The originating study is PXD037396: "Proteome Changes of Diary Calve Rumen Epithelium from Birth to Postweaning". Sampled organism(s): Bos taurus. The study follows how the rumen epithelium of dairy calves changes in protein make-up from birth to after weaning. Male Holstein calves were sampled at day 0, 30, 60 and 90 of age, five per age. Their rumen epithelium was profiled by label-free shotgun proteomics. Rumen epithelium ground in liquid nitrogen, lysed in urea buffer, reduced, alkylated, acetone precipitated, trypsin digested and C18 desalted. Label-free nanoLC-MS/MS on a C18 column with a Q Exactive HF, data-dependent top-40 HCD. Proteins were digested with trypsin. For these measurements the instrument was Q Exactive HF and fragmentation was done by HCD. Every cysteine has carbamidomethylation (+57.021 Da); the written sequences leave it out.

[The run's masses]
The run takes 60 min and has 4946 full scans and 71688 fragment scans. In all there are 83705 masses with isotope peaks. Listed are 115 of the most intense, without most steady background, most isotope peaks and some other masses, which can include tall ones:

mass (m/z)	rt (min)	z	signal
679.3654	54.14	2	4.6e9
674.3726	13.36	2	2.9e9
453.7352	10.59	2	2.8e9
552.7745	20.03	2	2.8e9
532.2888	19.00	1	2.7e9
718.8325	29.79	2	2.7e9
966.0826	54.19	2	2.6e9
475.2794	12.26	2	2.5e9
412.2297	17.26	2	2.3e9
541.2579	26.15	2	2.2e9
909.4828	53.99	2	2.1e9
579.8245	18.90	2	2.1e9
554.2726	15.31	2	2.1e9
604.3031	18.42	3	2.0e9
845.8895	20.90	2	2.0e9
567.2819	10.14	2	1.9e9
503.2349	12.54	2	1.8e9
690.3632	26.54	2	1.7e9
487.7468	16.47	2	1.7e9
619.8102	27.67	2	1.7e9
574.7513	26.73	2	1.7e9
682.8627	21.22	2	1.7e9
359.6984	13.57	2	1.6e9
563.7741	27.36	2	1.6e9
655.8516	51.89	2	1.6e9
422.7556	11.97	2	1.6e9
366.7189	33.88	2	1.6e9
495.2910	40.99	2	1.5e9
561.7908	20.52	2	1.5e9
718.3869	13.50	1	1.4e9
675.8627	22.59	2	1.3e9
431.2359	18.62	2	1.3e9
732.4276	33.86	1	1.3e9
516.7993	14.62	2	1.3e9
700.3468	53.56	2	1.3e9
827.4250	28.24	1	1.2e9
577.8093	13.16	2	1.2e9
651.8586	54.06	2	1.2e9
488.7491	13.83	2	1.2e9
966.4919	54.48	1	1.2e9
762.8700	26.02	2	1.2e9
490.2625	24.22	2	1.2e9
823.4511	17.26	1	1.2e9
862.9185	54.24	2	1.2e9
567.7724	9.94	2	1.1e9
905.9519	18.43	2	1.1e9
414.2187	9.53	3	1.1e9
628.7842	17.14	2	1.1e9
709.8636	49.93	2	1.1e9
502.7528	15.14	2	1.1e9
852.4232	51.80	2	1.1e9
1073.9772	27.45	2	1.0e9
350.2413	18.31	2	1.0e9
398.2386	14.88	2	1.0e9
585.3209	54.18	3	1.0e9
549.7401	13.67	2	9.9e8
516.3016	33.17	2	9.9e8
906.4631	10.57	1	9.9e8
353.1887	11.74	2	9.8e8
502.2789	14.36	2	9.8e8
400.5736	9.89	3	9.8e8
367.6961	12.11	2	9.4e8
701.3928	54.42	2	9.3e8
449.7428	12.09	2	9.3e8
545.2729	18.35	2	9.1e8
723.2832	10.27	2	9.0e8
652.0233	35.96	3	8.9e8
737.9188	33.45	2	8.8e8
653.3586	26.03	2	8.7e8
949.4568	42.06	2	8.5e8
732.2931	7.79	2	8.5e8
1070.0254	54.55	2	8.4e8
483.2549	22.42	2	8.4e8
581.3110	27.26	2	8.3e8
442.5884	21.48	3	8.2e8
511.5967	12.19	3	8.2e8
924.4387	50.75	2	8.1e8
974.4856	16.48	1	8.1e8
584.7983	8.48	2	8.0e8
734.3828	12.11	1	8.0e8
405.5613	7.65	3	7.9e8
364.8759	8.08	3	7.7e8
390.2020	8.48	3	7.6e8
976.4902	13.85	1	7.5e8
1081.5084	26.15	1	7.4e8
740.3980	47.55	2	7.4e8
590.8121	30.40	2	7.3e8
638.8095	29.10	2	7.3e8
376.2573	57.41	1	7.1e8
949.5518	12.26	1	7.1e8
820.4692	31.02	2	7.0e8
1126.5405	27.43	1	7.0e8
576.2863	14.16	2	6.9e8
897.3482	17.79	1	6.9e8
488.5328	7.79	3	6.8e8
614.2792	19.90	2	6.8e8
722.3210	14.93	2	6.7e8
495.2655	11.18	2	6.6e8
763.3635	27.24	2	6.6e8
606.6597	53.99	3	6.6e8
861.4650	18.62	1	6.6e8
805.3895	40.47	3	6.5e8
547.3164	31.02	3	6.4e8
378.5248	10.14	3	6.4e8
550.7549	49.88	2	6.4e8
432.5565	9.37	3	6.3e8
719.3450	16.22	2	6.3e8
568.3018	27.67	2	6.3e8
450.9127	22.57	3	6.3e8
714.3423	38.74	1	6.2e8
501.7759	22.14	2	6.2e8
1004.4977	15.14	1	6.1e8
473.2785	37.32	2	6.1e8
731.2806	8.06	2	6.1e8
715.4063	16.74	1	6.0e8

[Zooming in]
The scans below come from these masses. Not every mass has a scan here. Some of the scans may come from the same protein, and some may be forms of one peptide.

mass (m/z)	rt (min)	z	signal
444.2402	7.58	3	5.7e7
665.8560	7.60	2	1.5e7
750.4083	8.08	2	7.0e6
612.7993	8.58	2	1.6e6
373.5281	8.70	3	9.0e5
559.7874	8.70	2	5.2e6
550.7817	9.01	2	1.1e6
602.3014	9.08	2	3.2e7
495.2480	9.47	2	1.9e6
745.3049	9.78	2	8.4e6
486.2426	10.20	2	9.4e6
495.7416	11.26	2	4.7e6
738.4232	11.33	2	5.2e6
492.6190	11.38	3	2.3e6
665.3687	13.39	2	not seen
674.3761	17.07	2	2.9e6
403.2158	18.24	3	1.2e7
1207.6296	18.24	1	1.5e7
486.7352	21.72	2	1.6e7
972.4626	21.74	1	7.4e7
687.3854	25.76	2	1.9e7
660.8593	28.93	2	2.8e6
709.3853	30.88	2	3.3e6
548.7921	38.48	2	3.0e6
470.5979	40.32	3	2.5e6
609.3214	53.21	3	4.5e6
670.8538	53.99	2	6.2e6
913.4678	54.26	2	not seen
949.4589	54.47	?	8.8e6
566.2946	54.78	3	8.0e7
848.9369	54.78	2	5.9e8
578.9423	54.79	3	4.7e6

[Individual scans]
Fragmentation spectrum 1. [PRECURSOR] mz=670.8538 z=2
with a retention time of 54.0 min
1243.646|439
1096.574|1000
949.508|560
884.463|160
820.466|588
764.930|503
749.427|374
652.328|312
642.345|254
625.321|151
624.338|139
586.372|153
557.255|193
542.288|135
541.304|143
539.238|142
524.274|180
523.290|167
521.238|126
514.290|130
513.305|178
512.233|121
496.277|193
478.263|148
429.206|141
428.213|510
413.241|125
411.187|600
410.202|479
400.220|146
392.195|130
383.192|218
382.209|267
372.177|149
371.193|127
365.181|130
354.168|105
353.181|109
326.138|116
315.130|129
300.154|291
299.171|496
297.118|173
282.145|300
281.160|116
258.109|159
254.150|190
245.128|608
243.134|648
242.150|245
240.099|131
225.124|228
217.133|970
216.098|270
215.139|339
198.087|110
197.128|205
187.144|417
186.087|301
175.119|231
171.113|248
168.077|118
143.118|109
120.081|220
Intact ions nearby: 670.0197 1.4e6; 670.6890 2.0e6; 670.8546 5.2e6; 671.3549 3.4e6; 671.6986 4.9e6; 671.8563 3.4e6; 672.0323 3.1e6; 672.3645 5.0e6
Matched peaks:
- 175.119: y1 +R
- 586.372: y5
- 749.427: y6 +Y
- 820.466: y7 +A
- 949.508: y8 +E
- 1096.574: y9 +F
- 1243.646: y10 +F
- 245.128: b2 +PF
- 392.195: b3 +F
- 521.238: b4 +E
- 217.133: a2
- 299.171: INA internal
- 120.081: immonium F
Candidate sequences:
  PFFEAYINALR: high
From: KRT4 protein (KRT4, A4IFP2)

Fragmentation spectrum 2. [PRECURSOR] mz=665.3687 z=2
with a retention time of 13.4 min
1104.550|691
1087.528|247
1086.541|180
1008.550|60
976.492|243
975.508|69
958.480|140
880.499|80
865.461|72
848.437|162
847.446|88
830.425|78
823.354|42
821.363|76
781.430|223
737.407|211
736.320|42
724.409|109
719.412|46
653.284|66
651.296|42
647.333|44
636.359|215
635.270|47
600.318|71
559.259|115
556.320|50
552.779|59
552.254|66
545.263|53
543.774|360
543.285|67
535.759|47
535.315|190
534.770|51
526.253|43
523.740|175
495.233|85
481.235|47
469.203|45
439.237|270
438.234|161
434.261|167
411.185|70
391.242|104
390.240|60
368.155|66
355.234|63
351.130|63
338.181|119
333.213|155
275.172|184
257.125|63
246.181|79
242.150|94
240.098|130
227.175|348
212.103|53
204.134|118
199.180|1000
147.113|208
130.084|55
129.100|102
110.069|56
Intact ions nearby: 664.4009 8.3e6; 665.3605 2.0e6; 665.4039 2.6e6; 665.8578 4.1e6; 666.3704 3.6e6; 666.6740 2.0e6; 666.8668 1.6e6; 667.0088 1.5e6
Matched peaks: no assignments
Candidate sequences: unknown

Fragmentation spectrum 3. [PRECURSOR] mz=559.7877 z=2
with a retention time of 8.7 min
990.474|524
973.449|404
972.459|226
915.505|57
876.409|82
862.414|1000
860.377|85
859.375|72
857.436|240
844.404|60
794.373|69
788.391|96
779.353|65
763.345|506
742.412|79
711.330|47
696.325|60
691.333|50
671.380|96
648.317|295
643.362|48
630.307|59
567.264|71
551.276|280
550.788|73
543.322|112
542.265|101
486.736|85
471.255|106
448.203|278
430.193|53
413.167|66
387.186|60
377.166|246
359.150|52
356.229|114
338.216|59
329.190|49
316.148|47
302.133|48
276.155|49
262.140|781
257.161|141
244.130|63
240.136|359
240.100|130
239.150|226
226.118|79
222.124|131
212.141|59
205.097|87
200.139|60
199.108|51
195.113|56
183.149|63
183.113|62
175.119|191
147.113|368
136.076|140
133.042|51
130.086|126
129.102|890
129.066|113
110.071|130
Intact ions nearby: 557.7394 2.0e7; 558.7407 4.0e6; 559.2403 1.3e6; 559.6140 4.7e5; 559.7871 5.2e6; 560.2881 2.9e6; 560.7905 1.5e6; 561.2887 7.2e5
Matched peaks:
- 147.113: y1 +K
- 262.140: y2 +D
- 377.166: y3 +N[Deamidated]
- 448.203: y4 +A
- 648.317: y6 +SL
- 763.345: y7 +D
- 862.414: y8 +V
- 990.474: y9 +Q
- 257.161: b2 +KQ
- 356.229: b3 +V
- 471.255: b4 +D
- 671.380: b6 +SL
- 742.412: b7 +A
- 857.436: b8 +N[Deamidated]
- 972.459: b9 +D
- 486.736: b9++
- 129.102: y1-H2O
- 130.086: y1-NH3
- 244.130: y2-H2O
- 430.193: y4-H2O
- 630.307: y6-H2O
- 316.148: y6-NH3++
- 844.404: y8-H2O
- 973.449: y9-NH3
- 239.150: b2-H2O
- 240.136: b2-NH3
- 338.216: b3-H2O
- 550.788: prec-H2O++
- 551.276: prec-NH3++
- 302.133: VDS internal
- 387.186: DSLA internal
Candidate sequences:
  KQVDSLAN[Deamidated]DK: high
From: KRT4 protein (KRT4, A4IFP2)

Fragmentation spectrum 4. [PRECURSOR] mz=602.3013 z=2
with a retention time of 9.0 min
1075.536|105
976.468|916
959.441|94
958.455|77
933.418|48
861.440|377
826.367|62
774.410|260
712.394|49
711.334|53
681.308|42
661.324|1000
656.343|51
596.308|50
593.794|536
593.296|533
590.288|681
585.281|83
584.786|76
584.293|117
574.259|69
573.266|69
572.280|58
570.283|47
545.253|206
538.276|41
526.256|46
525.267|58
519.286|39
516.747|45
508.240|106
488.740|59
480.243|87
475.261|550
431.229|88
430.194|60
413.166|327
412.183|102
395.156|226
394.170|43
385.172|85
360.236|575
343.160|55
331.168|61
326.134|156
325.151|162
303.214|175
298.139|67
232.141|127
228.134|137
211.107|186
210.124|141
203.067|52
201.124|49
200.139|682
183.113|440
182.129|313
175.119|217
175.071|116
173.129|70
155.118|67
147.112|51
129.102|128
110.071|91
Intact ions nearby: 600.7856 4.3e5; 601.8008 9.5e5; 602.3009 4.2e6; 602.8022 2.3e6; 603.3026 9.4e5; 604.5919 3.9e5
Matched peaks:
- 175.119: y1 +R
- 232.141: y2 +G
- 360.236: y3 +K
- 475.261: y4 +D
- 590.288: y5 +N[Deamidated]
- 661.324: y6 +A
- 331.168: y6++
- 774.410: y7 +L
- 861.440: y8 +S
- 431.229: y8++
- 976.468: y9 +D
- 488.740: y9++
- 1075.536: y10 +V
- 538.276: y10++
- 228.134: b2 +QV
- 343.160: b3 +D
- 430.194: b4 +S
- 572.280: y5-H2O
- 573.266: y5-NH3
- 958.455: y9-H2O
- 959.441: y9-NH3
- 210.124: b2-H2O
- 211.107: b2-NH3
- 325.151: b3-H2O
- 326.134: b3-NH3
- 412.183: b4-H2O
- 413.166: b4-NH3
- 525.267: b5-H2O
- 526.256: b5-NH3
- 596.308: b6-H2O
- 711.334: b7-H2O
- 826.367: b8-H2O
- 200.139: a2
- 593.296: prec-H2O++
- 593.794: prec-NH3++
- 173.129: SL-CO internal
- 175.071: DS-CO internal
- 183.113: SL-H2O internal
- 201.124: SL internal
- 203.067: DS internal
Candidate sequences:
  QVDSLAN[Deamidated]DKGR: high
From: KRT4 protein (KRT4, A4IFP2)

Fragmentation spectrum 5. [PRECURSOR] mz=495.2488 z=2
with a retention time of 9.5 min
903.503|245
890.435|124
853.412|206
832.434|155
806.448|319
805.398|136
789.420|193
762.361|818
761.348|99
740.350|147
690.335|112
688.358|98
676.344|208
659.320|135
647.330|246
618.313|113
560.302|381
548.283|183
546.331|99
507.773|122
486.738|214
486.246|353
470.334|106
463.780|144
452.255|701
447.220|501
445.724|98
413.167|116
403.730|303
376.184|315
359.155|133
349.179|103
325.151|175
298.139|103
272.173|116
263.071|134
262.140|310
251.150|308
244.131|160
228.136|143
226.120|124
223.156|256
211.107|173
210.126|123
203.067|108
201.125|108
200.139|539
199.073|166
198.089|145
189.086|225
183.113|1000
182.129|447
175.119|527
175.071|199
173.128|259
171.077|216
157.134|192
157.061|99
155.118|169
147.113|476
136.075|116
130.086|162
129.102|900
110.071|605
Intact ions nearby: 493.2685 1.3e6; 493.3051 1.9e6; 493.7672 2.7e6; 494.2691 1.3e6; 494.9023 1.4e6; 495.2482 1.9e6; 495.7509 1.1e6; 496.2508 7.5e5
Relative to scan 4, this peptide measures about 214.10 Da lighter. Shared peaks include scan 4's b2. Moved by the same mass: that scan's y5 to 376.184 (y3 here), y6 to 447.220 (y4 here), y7 to 560.302 (y5 here), y8 to 647.330 (y6 here), y9 to 762.361 (y7 here).
Matched peaks:
- 147.113: y1 +K
- 262.140: y2 +D
- 376.184: y3 +N
- 447.220: y4 +A
- 560.302: y5 +L
- 647.330: y6 +S
- 762.361: y7 +D
- 228.136: b2 +QV
- 129.102: y1-H2O
- 130.086: y1-NH3
- 244.131: y2-H2O
- 359.155: y3-NH3
- 210.126: b2-H2O
- 211.107: b2-NH3
- 325.151: b3-H2O
- 413.167: b4-NH3
- 200.139: a2
- 486.246: prec-H2O++
- 486.738: prec-NH3++
Candidate sequences:
  QVDSLANDK: high
From: KRT4 protein (KRT4, A4IFP2)

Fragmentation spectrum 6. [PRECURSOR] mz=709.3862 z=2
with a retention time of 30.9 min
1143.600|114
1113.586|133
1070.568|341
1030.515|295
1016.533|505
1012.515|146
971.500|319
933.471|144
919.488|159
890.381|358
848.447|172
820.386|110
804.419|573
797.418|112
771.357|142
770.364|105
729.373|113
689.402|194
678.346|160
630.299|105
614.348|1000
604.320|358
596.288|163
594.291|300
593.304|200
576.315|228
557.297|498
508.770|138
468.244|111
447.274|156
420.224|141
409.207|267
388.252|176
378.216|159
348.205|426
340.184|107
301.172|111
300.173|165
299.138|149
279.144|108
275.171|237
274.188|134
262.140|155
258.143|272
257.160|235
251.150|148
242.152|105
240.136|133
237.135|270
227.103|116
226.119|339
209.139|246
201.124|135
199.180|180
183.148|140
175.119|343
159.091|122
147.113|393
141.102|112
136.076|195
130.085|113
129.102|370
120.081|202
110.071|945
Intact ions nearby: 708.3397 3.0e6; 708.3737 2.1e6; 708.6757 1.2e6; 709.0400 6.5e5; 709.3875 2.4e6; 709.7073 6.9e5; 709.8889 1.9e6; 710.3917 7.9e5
Matched peaks:
- 147.113: y1 +K
- 275.171: y2 +Q
- 388.252: y3 +I
- 614.348: y5 +PE
- 729.373: y6 +D
- 971.500: y8 +EI
- 1070.568: y9 +V
- 604.320: y10++ +H
- 348.205: b3 +PLH
- 447.274: b4 +V
- 576.315: b5 +E
- 689.402: b6 +I
- 804.419: b7 +D
- 1030.515: b9 +PE
- 1143.600: b10 +I
- 129.102: y1-H2O
- 130.085: y1-NH3
- 257.160: y2-H2O
- 258.143: y2-NH3
- 1012.515: b9-H2O
- 183.148: a2
- 209.139: HV-CO internal
- 227.103: PE internal
- 237.135: HV internal
- 251.150: LH internal
- 340.184: PEI internal
- 468.244: PEIQ internal
- 110.071: immonium H
Candidate sequences:
  PLHVEIDPEIQK: high
From: KRT4 protein (KRT4, A4IFP2)

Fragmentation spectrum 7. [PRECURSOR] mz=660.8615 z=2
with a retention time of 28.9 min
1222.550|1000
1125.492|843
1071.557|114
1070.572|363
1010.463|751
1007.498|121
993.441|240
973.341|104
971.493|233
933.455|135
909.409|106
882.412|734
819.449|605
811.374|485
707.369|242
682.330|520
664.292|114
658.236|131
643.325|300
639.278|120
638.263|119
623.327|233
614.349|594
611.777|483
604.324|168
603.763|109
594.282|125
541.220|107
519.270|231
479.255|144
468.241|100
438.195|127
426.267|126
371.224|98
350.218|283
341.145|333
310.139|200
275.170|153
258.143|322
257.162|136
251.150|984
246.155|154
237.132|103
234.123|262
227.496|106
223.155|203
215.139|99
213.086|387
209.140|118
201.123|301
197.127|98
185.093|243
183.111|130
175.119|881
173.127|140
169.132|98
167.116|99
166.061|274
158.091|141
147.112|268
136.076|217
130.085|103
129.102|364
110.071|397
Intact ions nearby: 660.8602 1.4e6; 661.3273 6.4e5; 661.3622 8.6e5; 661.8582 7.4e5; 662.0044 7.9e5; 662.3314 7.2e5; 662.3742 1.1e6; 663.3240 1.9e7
Compared with scan 6, this peptide measures about 97.05 Da lighter. Recurring here: scan 6's y1, y2, y5, y8, y9 and y10++. Moved by the same mass: that scan's b3 to 251.150 (b2 here), b4 to 350.218 (b3 here), b5 to 479.255 (b4 here), b7 to 707.369 (b6 here), b9 to 933.455 (b8 here).
Matched peaks:
- 147.112: y1 +K
- 275.170: y2 +Q
- 614.349: y5 +PEI
- 971.493: y8 +EID
- 1070.572: y9 +V
- 604.324: y10++ +H
- 251.150: b2 +LH
- 350.218: b3 +V
- 479.255: b4 +E
- 707.369: b6 +ID
- 933.455: b8 +PE
- 129.102: y1-H2O
- 130.085: y1-NH3
- 257.162: y2-H2O
- 258.143: y2-NH3
- 371.224: y3-NH3
- 223.155: a2
- 468.241: PEIQ internal
- 110.071: immonium H
Candidate sequences:
  LHVEIDPEIQK: high
From: KRT4 protein (KRT4, A4IFP2)

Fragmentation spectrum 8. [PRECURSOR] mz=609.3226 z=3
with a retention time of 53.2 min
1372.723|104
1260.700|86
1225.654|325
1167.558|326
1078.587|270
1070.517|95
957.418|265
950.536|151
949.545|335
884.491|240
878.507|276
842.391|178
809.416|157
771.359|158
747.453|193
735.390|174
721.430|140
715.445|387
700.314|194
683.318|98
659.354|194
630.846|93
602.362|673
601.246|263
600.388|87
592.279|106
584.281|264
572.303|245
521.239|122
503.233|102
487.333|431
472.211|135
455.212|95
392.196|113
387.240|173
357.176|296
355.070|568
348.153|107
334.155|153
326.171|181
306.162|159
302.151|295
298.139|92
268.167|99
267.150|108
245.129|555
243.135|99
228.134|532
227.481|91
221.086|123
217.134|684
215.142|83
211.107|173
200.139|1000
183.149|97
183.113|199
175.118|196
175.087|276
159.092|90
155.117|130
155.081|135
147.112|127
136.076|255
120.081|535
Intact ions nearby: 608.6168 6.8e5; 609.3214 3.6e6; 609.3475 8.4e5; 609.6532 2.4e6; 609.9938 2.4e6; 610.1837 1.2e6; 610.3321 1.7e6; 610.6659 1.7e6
Matched peaks:
- 147.112: y1 +K
- 487.333: y4 +ALR
- 602.362: y5 +N[Deamidated]
- 715.445: y6 +I
- 878.507: y7 +Y
- 949.545: y8 +A
- 1078.587: y9 +E
- 1225.654: y10 +F
- 1372.723: y11 +F
- 735.390: y12++ +P
- 228.134: b2 +NL
- 357.176: b3 +E
- 211.107: b2-NH3
- 200.139: a2
- 217.134: PF-CO internal
- 243.135: LE internal
- 245.129: PF internal
- 348.153: FEA internal
- 392.196: PFF internal
- 521.239: EPFF internal
- 592.279: PFFEA internal
- 120.081: immonium F
- 136.076: immonium Y
Candidate sequences:
  NLEPFFEAYIN[Deamidated]ALRK: high
From: KRT4 protein (KRT4, A4IFP2)

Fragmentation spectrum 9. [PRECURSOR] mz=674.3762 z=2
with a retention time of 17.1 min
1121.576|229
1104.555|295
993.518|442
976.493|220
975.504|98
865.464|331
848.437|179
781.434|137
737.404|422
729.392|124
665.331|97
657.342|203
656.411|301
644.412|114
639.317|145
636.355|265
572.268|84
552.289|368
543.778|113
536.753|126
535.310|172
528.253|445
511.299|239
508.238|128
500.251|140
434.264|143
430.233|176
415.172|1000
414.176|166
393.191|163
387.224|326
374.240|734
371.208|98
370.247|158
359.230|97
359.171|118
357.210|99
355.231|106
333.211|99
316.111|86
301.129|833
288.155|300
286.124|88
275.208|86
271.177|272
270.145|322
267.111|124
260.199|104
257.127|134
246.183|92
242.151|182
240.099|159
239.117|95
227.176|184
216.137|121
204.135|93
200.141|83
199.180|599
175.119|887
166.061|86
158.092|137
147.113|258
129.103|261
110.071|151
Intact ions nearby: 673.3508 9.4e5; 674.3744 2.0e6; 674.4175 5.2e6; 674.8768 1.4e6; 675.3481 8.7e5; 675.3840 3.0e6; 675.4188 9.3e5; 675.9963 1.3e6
Matched peaks:
- 147.113: y1 +K
- 246.183: y2 +V
- 333.211: y3 +S
- 434.264: y4 +T
- 535.310: y5 +T
- 636.355: y6 +T
- 737.404: y7 +T
- 865.464: y8 +Q
- 993.518: y9 +Q
- 1121.576: y10 +Q
- 227.176: b2 +LL
- 355.231: b3 +Q
- 129.103: y1-H2O
- 848.437: y8-NH3
- 975.504: y9-H2O
- 976.493: y9-NH3
- 1104.555: y10-NH3
- 552.289: y10-H2O++
- 199.180: a2
- 270.145: TSV-H2O internal
- 288.155: TSV internal
Candidate sequences:
  LLQQQTTTTSVK: high
From: KRT4 protein (KRT4, A4IFP2)

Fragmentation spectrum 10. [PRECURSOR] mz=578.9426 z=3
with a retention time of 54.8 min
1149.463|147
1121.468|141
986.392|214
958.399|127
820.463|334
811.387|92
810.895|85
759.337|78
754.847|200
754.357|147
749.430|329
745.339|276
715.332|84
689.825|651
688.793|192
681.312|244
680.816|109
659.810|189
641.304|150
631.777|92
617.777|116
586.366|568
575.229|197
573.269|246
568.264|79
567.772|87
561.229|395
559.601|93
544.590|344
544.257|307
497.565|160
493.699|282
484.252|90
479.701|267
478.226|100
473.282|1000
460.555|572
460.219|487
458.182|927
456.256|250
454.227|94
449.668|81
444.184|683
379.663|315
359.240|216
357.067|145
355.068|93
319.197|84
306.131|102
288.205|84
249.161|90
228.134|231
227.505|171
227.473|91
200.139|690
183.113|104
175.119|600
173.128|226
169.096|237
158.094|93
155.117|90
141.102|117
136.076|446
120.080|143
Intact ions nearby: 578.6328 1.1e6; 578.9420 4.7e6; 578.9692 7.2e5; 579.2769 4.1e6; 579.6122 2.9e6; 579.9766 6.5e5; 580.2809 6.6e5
Compared with scan 1, the neutral mass is about 394.11 Da heavier. Shared peaks include scan 1's y1, y5, y6 and y7.
Matched peaks:
- 175.119: y1 +R
- 288.205: y2 +L
- 359.240: y3 +A
- 473.282: y4 +N
- 586.366: y5 +I
- 749.430: y6 +Y
- 820.463: y7 +A
- 567.772: y9++ +FE[Cation:Ca]
- 641.304: y10++ +F
- 689.825: y11++ +P
- 460.219: y11+++
- 754.357: y12++ +E
- 810.895: y13++ +L
- 228.134: b2 +NL
- 454.227: b4 +EP
- 986.392: b8
- 1149.463: b9 +Y
- 158.094: y1-NH3
- 456.256: y4-NH3
- 680.816: y11-H2O++
- 681.312: y11-NH3++
- 745.339: y12-H2O++
- 200.139: a2
- 958.399: a8
- 1121.468: a9
- 573.269: prec-NH3+++
- 120.080: immonium F
- 136.076: immonium Y
- 460.555: y11+++ 13C
Candidate sequences:
  NLEPFFEAYINALR with a calcium ion in place of two protons (+37.947 Da); the site is not settled: fairly high
From: KRT4 protein (KRT4, A4IFP2)

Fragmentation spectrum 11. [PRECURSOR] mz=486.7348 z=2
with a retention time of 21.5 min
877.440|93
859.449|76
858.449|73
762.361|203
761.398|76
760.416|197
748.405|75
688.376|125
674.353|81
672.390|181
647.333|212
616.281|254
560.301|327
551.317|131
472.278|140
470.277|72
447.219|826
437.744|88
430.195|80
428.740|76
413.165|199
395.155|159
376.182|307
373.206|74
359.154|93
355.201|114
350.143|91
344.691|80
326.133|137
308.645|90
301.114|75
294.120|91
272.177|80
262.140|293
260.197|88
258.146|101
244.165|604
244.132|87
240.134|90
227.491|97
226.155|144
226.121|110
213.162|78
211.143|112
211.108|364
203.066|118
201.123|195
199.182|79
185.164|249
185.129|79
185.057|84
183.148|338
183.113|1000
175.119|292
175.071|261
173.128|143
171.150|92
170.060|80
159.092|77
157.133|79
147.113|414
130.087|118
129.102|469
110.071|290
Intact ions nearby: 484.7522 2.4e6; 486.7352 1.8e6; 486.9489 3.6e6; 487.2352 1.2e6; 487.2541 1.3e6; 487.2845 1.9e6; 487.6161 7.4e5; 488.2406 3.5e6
Compared with scan 5, this peptide measures about 17.03 Da lighter. Shared peaks include that scan's y1, y2, y3, y4, y5, y6 and y7. Shifted by that mass: scan 5's b2 to 211.108.
Matched peaks:
- 147.113: y1 +K
- 262.140: y2 +D
- 376.182: y3 +N
- 447.219: y4 +A
- 560.301: y5 +L
- 647.333: y6 +S
- 762.361: y7 +D
- 211.108: b2 +[Gln->pyro-Glu]-QV
- 326.133: b3 +D
- 413.165: b4 +S
- 129.102: y1-H2O
- 130.087: y1-NH3
- 244.132: y2-H2O
- 359.154: y3-NH3
- 430.195: y4-NH3
- 395.155: b4-H2O
- 183.113: a2
- 157.133: LA-CO internal
- 173.128: SL-CO internal
- 175.071: DS-CO internal
- 185.057: DS-H2O internal
- 185.129: LA internal
- 201.123: SL internal
- 203.066: DS internal
- 301.114: AND internal
Candidate sequences:
  [Gln->pyro-Glu]-QVDSLANDK: high
From: KRT4 protein (KRT4, A4IFP2)
Apparently also in the isolation window: KPLPDHVSIVEPK [z=3] - b2 226.155, y2 244.165, y3 373.206, y4 472.278, b5 551.317, y6 672.390, b6 688.376

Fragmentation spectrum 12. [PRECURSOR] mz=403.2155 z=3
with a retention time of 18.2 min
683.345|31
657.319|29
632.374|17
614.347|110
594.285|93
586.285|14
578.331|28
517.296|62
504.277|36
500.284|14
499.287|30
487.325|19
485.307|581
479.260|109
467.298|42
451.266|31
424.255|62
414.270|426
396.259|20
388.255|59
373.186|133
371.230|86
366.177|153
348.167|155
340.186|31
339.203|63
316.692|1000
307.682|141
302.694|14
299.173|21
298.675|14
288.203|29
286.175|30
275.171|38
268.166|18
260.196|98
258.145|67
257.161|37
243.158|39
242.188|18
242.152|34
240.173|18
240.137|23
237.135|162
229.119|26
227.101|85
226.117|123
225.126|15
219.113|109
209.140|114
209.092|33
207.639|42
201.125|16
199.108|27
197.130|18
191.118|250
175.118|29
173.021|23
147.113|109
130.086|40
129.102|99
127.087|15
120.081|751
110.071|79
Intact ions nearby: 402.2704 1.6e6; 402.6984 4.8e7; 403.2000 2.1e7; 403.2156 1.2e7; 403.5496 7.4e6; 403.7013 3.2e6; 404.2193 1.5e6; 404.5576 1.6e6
Against scan 7, this peptide measures about 113.08 Da lighter. Recurring here: scan 7's y1, y2 and y5. Moved by the same mass: that scan's b3 to 237.135 (b2 here), b4 to 366.177 (b3 here), b6 to 594.285 (b5 here).
Matched peaks:
- 147.113: y1 +K
- 275.171: y2 +Q
- 388.255: y3 +I
- 517.296: y4 +E
- 614.347: y5 +P
- 307.682: y5++
- 237.135: b2 +HV
- 366.177: b3 +E
- 479.260: b4 +I
- 240.137: b4++
- 594.285: b5 +D
- 129.102: y1-H2O
- 130.086: y1-NH3
- 257.161: y2-H2O
- 258.145: y2-NH3
- 371.230: y3-NH3
- 499.287: y4-H2O
- 298.675: y5-H2O++
- 348.167: b3-H2O
- 209.140: a2
- 451.266: a4
- 340.186: PEI internal
- 110.071: immonium H
Candidate sequences:
  HVEIDPEIQK: high
From: KRT4 protein (KRT4, A4IFP2)

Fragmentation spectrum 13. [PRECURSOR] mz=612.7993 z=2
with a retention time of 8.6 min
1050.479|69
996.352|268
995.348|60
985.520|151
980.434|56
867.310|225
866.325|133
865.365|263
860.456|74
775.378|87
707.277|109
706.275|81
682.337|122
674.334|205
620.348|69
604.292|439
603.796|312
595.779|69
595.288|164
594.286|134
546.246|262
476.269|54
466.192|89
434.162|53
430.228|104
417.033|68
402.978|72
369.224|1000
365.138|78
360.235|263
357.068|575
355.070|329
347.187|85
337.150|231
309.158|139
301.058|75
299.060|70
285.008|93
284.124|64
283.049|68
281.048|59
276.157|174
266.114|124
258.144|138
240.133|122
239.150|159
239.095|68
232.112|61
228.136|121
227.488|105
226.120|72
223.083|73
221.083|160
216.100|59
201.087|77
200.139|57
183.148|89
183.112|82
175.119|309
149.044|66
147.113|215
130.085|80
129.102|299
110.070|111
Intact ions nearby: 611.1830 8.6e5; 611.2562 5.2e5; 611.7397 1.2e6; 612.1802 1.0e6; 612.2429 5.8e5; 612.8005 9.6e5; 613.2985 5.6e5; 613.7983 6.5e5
Matched peaks: no assignments
Candidate sequences: no peptide assigned

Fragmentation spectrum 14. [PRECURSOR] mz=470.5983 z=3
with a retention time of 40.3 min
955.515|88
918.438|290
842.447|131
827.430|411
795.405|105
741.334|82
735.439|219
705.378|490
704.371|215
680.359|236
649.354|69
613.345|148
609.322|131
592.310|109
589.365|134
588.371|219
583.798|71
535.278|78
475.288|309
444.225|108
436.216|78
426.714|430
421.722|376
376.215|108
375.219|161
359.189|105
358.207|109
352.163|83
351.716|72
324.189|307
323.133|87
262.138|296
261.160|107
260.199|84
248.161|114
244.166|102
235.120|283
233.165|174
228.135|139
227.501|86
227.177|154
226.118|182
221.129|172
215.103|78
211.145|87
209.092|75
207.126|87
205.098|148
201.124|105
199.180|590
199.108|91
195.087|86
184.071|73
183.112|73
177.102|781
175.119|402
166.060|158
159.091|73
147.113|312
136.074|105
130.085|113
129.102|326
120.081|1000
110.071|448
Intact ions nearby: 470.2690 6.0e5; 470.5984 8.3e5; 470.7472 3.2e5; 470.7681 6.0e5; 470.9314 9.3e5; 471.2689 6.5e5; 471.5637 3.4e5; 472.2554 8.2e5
Matched peaks:
- 147.113: y1 +K
- 262.138: y2 +D
- 375.219: y3 +I
- 609.322: y5 +SF
- 680.359: y6 +A
- 827.430: y7 +F
- 955.515: y8 +K
- 535.278: y9++ +N
- 592.310: y10++ +N
- 227.177: b2 +LL
- 129.102: y1-H2O
- 130.085: y1-NH3
- 583.798: y10-NH3++
- 324.189: b3-NH3
- 199.180: a2
- 120.081: immonium F
Candidate sequences:
  LLNNKFASFIDK: high
From: KRT4 protein (KRT4, A4IFP2)

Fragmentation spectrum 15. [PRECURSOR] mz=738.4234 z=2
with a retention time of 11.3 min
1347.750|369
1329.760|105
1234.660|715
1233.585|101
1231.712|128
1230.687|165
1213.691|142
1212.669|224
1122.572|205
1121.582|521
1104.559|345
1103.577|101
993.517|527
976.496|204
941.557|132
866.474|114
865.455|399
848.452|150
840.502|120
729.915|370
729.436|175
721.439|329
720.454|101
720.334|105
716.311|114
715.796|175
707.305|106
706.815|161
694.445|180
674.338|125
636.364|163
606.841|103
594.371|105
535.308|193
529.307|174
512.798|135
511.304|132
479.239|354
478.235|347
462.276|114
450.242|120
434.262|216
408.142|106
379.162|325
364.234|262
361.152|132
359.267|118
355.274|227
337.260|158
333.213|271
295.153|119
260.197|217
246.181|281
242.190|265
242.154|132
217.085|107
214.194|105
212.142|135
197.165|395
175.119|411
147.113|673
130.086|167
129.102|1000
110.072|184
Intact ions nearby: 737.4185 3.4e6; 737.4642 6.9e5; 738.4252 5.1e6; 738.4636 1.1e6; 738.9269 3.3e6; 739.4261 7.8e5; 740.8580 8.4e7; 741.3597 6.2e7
Against scan 9, the neutral mass is about 128.09 Da heavier. Recurring here: scan 9's y2, y3, y4, y5, y6, y8, y9 and y10. Shifted by that mass: scan 9's b2 to 355.274 (b3 here).
Matched peaks:
- 147.113: y1 +K
- 246.181: y2 +V
- 333.213: y3 +S
- 434.262: y4 +T
- 535.308: y5 +T
- 636.364: y6 +T
- 865.455: y8 +QT
- 993.517: y9 +Q
- 1121.582: y10 +Q
- 1234.660: y11 +L
- 1347.750: y12 +L
- 242.190: b2 +KL
- 355.274: b3 +L
- 840.502: b7
- 941.557: b8 +T
- 1230.687: b11 +TTS
- 1329.760: b12 +V
- 129.102: y1-H2O
- 130.086: y1-NH3
- 848.452: y8-NH3
- 976.496: y9-NH3
- 1103.577: y10-H2O
- 1104.559: y10-NH3
- 337.260: b3-H2O
- 594.371: b5-NH3
- 721.439: b6-H2O
- 462.276: b8-H2O++
- 512.798: b9-H2O++
- 1212.669: b11-H2O
- 606.841: b11-H2O++
- 214.194: a2
- 729.915: prec-NH3++
Candidate sequences:
  KLLQQQTTTTSVK: high
From: KRT4 protein (KRT4, A4IFP2)

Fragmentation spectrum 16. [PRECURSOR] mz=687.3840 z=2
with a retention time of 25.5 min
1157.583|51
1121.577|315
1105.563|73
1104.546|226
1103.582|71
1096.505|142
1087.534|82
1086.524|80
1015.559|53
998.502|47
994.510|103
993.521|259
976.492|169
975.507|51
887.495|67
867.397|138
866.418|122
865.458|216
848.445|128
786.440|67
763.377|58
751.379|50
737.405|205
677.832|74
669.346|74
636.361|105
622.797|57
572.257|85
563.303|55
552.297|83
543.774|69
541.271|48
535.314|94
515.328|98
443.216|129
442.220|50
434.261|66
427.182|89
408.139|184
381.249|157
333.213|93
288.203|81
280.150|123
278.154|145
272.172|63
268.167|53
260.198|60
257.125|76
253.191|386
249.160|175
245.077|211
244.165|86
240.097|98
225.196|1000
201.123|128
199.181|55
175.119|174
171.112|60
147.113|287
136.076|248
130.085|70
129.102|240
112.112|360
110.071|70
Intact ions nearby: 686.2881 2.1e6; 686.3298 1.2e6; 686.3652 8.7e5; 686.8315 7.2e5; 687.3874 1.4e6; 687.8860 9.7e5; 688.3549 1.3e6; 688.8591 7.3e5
Against scan 9, the neutral mass is about 26.02 Da heavier. Recurring here: that scan's y3, y4, y5, y6, y7, y8, y9 and y10. Shifted by that mass: that scan's b2 to 253.191, b3 to 381.249.
Matched peaks:
- 147.113: y1 +K
- 333.213: y3 +SV
- 434.261: y4 +T
- 535.314: y5 +T
- 636.361: y6 +T
- 737.405: y7 +T
- 865.458: y8 +Q
- 993.521: y9 +Q
- 1121.577: y10 +Q
- 253.191: b2 +[Delta:H(2)C(2)]-LL
- 381.249: b3 +Q
- 129.102: y1-H2O
- 130.085: y1-NH3
- 975.507: y9-H2O
- 976.492: y9-NH3
- 1104.546: y10-NH3
- 112.112: a1
- 225.196: a2
- 257.125: QQ internal
Candidate sequences:
  [Delta:H(2)C(2)]-LLQQQTTTTSVK: medium
From: KRT4 protein (KRT4, A4IFP2), if the peptide is right

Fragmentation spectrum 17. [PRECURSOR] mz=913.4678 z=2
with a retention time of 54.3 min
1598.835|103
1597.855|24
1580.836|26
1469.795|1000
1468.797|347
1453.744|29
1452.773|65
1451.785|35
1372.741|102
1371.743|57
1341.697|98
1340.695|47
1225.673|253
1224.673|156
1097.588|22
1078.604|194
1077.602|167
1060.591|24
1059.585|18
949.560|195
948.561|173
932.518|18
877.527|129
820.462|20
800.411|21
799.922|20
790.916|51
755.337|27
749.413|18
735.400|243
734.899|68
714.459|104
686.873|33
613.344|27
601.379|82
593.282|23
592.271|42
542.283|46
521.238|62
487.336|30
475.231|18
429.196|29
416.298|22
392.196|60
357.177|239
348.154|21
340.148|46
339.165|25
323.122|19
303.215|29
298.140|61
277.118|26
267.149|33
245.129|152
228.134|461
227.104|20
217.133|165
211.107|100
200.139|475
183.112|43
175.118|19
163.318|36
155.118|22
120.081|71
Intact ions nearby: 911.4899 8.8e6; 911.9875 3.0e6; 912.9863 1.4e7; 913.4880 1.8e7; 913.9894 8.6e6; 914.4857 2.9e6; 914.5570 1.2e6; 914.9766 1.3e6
Matched peaks: no assignments
Candidate sequences: no reliable match

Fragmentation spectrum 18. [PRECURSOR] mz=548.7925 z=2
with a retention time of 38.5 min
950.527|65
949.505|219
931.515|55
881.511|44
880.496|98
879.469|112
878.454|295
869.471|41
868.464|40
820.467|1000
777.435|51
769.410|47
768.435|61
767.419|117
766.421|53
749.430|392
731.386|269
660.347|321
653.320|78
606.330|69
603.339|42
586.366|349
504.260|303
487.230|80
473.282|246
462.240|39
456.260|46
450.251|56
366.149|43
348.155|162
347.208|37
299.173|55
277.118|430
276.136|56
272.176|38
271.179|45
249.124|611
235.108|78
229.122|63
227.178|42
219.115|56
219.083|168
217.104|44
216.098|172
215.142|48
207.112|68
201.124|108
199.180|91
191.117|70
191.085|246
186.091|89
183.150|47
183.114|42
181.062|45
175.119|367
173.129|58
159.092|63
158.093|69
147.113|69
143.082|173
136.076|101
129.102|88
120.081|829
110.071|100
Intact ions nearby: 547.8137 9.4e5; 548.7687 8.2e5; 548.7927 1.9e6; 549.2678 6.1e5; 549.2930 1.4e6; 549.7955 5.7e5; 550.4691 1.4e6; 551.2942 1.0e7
Relative to scan 1, the neutral mass is about 244.12 Da lighter. Recurring here: that scan's y1, y5, y6, y7 and y8. Shifted by that mass: that scan's b4 to 277.118 (b2 here).
Matched peaks:
- 175.119: y1 +R
- 473.282: y4 +NAL
- 586.366: y5 +I
- 749.430: y6 +Y
- 820.467: y7 +A
- 949.505: y8 +E
- 277.118: b2 +FE
- 348.155: b3 +A
- 158.093: y1-NH3
- 271.179: y2-NH3
- 456.260: y4-NH3
- 249.124: a2
- 207.112: AY-CO internal
- 235.108: AY internal
- 299.173: INA internal
- 120.081: immonium F
- 136.076: immonium Y
Candidate sequences:
  FEAYINALR: high
From: KRT4 protein (KRT4, A4IFP2)

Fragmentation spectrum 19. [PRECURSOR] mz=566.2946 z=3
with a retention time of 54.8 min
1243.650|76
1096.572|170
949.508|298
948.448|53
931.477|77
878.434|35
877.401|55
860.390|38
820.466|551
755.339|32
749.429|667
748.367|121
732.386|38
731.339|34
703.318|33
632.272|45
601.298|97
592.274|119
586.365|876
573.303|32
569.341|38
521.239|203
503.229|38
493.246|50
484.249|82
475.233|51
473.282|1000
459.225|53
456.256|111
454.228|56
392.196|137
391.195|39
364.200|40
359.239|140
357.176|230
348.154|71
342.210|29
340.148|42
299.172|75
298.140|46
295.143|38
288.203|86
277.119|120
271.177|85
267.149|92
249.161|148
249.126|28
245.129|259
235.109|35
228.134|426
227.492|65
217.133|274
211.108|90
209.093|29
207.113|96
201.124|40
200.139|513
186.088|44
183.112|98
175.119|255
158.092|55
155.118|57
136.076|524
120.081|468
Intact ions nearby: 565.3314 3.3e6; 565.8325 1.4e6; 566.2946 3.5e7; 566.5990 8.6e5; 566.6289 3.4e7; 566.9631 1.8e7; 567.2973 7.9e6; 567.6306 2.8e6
Compared with scan 10, the neutral mass is about 37.94 Da lighter. The peaks in common include that scan's b4, y1, y2, y3, y4, y5, y6 and y7. Moved by the same mass: scan 10's b8 to 948.448.
Matched peaks:
- 175.119: y1 +R
- 288.203: y2 +L
- 359.239: y3 +A
- 473.282: y4 +N
- 586.365: y5 +I
- 749.429: y6 +Y
- 820.466: y7 +A
- 949.508: y8 +E
- 1096.572: y9 +F
- 1243.650: y10 +F
- 228.134: b2 +NL
- 357.176: b3 +E
- 454.228: b4 +P
- 601.298: b5 +F
- 748.367: b6 +F
- 877.401: b7 +E
- 948.448: b8 +A
- 158.092: y1-NH3
- 271.177: y2-NH3
- 342.210: y3-NH3
- 456.256: y4-NH3
- 569.341: y5-NH3
- 211.108: b2-NH3
- 340.148: b3-NH3
- 731.339: b6-NH3
- 860.390: b7-NH3
- 200.139: a2
- 573.303: a5
- 186.088: NA internal
- 207.113: AY-CO internal
- 217.133: PF-CO internal
- 235.109: AY internal
- 245.129: PF internal
- 267.149: FF-CO internal
- 277.119: FE internal
- 295.143: FF internal
- 299.172: INA internal
- 348.154: FEA internal
- 391.195: YIN internal
- 392.196: PFF internal
- 521.239: EPFF internal
- 592.274: PFFEA internal
- 755.339: PFFEAY internal
- 120.081: immonium F
- 136.076: immonium Y
Candidate sequences:
  NLEPFFEAYINALR: high
From: KRT4 protein (KRT4, A4IFP2)

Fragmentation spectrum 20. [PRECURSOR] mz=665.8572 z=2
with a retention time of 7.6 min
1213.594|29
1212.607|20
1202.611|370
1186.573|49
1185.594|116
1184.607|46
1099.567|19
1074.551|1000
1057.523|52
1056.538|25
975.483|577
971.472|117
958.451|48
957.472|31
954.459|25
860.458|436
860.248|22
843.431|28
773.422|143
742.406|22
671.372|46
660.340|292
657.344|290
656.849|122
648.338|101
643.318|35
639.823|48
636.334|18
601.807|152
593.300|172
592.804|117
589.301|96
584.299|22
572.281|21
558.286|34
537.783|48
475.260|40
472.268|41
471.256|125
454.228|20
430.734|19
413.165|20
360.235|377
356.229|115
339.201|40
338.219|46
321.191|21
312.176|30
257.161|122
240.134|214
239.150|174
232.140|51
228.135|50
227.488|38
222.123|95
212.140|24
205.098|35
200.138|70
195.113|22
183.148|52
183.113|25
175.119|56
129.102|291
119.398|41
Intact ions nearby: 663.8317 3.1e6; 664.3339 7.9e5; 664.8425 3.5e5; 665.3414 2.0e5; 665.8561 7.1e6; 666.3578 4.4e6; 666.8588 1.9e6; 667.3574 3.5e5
Against scan 4, the neutral mass is about 127.11 Da heavier. Recurring here: scan 4's y1, y2, y3 and y4.
Matched peaks:
- 175.119: y1 +R
- 232.140: y2 +G
- 360.235: y3 +K
- 475.260: y4 +D
- 589.301: y5 +N
- 660.340: y6 +A
- 773.422: y7 +L
- 860.458: y8 +S
- 430.734: y8++
- 975.483: y9 +D
- 1074.551: y10 +V
- 537.783: y10++
- 1202.611: y11 +Q
- 601.807: y11++
- 257.161: b2 +KQ
- 356.229: b3 +V
- 471.256: b4 +D
- 558.286: b5 +S
- 671.372: b6 +L
- 742.406: b7 +A
- 971.472: b9 +ND
- 1099.567: b10 +K
- 572.281: y5-NH3
- 643.318: y6-NH3
- 843.431: y8-NH3
- 957.472: y9-H2O
- 958.451: y9-NH3
- 1056.538: y10-H2O
- 1057.523: y10-NH3
- 1184.607: y11-H2O
- 1185.594: y11-NH3
- 592.804: y11-H2O++
- 593.300: y11-NH3++
- 239.150: b2-H2O
- 240.134: b2-NH3
- 338.219: b3-H2O
- 339.201: b3-NH3
- 454.228: b4-NH3
- 954.459: b9-NH3
- 656.849: prec-H2O++
- 657.344: prec-NH3++
- 200.138: QV-CO internal
- 228.135: QV internal
Candidate sequences:
  KQVDSLANDKGR: high
From: KRT4 protein (KRT4, A4IFP2)

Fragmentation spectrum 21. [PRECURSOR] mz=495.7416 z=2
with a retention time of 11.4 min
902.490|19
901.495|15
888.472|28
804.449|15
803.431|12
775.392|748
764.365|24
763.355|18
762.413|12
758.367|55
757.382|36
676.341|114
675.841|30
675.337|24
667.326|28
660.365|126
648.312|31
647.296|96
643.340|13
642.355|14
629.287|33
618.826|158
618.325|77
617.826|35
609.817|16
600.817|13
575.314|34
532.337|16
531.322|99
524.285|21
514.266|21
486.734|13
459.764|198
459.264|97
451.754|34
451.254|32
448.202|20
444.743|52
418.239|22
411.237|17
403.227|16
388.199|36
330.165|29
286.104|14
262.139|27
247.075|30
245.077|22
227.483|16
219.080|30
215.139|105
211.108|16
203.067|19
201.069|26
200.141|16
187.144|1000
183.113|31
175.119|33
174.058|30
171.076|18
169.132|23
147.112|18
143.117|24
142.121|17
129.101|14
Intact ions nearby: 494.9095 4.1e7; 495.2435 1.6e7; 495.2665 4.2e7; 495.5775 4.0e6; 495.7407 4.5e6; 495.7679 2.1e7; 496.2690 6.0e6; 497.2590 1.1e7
Relative to scan 5, this peptide measures about 0.99 Da heavier. Shared peaks include scan 5's y1 and y2. Shifted by that mass: that scan's y4 to 448.202, y6 to 648.312, y7 to 763.355.
Matched peaks:
- 147.112: y1 +K
- 262.139: y2 +D
- 448.202: y4 +AN[Deamidated]
- 648.312: y6 +SL
- 763.355: y7 +D
- 129.101: y1-H2O
- 211.108: b2-NH3
- 200.141: a2
- 486.734: prec-H2O++
Candidate sequences:
  QVDSLAN[Deamidated]DK: low
From: KRT4 protein (KRT4, A4IFP2), if the peptide is right

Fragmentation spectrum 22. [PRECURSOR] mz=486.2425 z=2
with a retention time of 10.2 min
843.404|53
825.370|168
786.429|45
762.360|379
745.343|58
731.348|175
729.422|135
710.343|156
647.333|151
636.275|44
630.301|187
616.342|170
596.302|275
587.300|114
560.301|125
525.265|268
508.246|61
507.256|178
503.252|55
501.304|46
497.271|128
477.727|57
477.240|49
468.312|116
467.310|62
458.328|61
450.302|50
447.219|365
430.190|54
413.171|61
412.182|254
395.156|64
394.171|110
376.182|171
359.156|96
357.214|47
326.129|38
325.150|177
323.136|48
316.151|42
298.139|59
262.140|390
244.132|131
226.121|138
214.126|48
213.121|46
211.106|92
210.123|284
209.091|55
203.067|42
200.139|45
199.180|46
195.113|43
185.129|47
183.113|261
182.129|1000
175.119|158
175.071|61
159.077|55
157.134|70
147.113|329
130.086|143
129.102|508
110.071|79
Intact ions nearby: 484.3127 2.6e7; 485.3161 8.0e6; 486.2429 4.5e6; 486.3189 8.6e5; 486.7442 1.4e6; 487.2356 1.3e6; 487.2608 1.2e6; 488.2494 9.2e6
Matched peaks:
- 147.113: y1 +K
- 262.140: y2 +D
- 376.182: y3 +N
- 447.219: y4 +A
- 560.301: y5 +L
- 647.333: y6 +S
- 325.150: b3 +QVD[Dehydrated]
- 412.182: b4 +S
- 525.265: b5 +L
- 596.302: b6 +A
- 710.343: b7 +N
- 825.370: b8 +D
- 129.102: y1-H2O
- 130.086: y1-NH3
- 244.132: y2-H2O
- 359.156: y3-NH3
- 430.190: y4-NH3
- 630.301: y6-NH3
- 210.123: b2-H2O
- 211.106: b2-NH3
- 394.171: b4-H2O
- 395.156: b4-NH3
- 507.256: b5-H2O
- 200.139: a2
- 497.271: a5
- 477.240: prec-H2O++
- 477.727: prec-NH3++
- 157.134: LA-CO internal
- 185.129: LA internal
- 298.139: D[Dehydrated]SL internal
Candidate sequences:
  QVD[Dehydrated]SLANDK: low
From: KRT4 protein (KRT4, A4IFP2), if the peptide is right

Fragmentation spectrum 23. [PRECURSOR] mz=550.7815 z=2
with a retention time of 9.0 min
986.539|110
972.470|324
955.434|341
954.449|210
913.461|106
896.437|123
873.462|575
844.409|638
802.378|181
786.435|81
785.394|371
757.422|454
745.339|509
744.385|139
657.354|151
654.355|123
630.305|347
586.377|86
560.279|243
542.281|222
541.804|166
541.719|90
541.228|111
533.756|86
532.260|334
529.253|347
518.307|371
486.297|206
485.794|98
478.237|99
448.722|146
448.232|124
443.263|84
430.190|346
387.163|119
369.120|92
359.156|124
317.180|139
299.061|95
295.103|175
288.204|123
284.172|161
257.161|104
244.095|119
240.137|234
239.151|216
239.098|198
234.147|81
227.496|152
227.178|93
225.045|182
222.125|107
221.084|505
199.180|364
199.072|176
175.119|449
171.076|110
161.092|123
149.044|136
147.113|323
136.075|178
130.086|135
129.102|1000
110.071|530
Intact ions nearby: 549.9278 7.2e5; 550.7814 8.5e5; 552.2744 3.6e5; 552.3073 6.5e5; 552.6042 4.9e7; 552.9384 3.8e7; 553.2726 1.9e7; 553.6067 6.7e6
Compared with scan 3, this peptide measures about 18.01 Da lighter. The peaks in common include scan 3's b2 and y1. Shifted by that mass: that scan's b9 to 954.449, y3 to 359.156, y4 to 430.190, y6 to 630.305, y7 to 745.339.
Matched peaks:
- 147.113: y1 +K
- 359.156: y3 +N[Ammonia-loss]D
- 430.190: y4 +A
- 630.305: y6 +SL
- 745.339: y7 +D
- 844.409: y8 +V
- 972.470: y9 +Q
- 257.161: b2 +KQ
- 954.449: b9
- 129.102: y1-H2O
- 130.086: y1-NH3
- 955.434: y9-NH3
- 239.151: b2-H2O
- 240.137: b2-NH3
- 654.355: b6-NH3
Candidate sequences:
  KQVDSLAN[Ammonia-loss]DK: medium
From: KRT4 protein (KRT4, A4IFP2), if the peptide is right

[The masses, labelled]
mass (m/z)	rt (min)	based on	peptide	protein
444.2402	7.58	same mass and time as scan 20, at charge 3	KQVDSLANDKGR	KRT4
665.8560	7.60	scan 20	KQVDSLANDKGR	KRT4
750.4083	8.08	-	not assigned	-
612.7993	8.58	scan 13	not assigned	-
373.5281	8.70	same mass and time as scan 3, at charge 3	KQVDSLAN[Deamidated]DK	KRT4
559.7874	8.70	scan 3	KQVDSLAN[Deamidated]DK	KRT4
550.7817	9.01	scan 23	KQVDSLAN[Ammonia-loss]DK (uncertain)	KRT4, if the peptide is right
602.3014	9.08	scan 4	QVDSLAN[Deamidated]DKGR	KRT4
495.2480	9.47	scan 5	QVDSLANDK	KRT4
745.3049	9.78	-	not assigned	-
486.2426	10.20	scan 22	QVD[Dehydrated]SLANDK (only a guess)	KRT4, if the peptide is right
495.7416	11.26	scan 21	QVDSLAN[Deamidated]DK (uncertain)	KRT4, if the peptide is right
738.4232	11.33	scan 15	KLLQQQTTTTSVK	KRT4
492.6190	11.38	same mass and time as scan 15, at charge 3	KLLQQQTTTTSVK	KRT4
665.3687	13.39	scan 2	not assigned	-
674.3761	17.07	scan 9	LLQQQTTTTSVK	KRT4
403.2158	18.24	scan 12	HVEIDPEIQK	KRT4
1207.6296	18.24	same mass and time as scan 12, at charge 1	HVEIDPEIQK	KRT4
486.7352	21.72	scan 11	[Gln->pyro-Glu]-QVDSLANDK	KRT4
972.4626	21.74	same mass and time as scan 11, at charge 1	[Gln->pyro-Glu]-QVDSLANDK	KRT4
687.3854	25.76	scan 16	[Delta:H(2)C(2)]-LLQQQTTTTSVK (uncertain)	KRT4, if the peptide is right
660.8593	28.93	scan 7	LHVEIDPEIQK	KRT4
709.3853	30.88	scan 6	PLHVEIDPEIQK	KRT4
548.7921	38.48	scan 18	FEAYINALR	KRT4
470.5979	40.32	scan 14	LLNNKFASFIDK	KRT4
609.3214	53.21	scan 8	NLEPFFEAYIN[Deamidated]ALRK	KRT4
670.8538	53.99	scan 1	PFFEAYINALR	KRT4
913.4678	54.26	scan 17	not assigned	-
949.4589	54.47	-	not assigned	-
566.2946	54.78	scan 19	NLEPFFEAYINALR	KRT4
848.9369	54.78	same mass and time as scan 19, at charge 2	NLEPFFEAYINALR	KRT4
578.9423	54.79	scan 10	NLEPFFEAYINALR, carrying a calcium ion in place of two protons (+37.947 Da) at an undetermined site	KRT4

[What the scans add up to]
- Scans 1, 3, 4, 5, 6, 7, 8, 9, 10, 11, 12, 14, 15, 18, 19 and 20: 14 peptides of KRT4 protein (KRT4, A4IFP2). These scans cover residues 131-142, 153-164 and 180-218 of its 549 residues. Scans 16, 21, 22 and 23 may belong here too.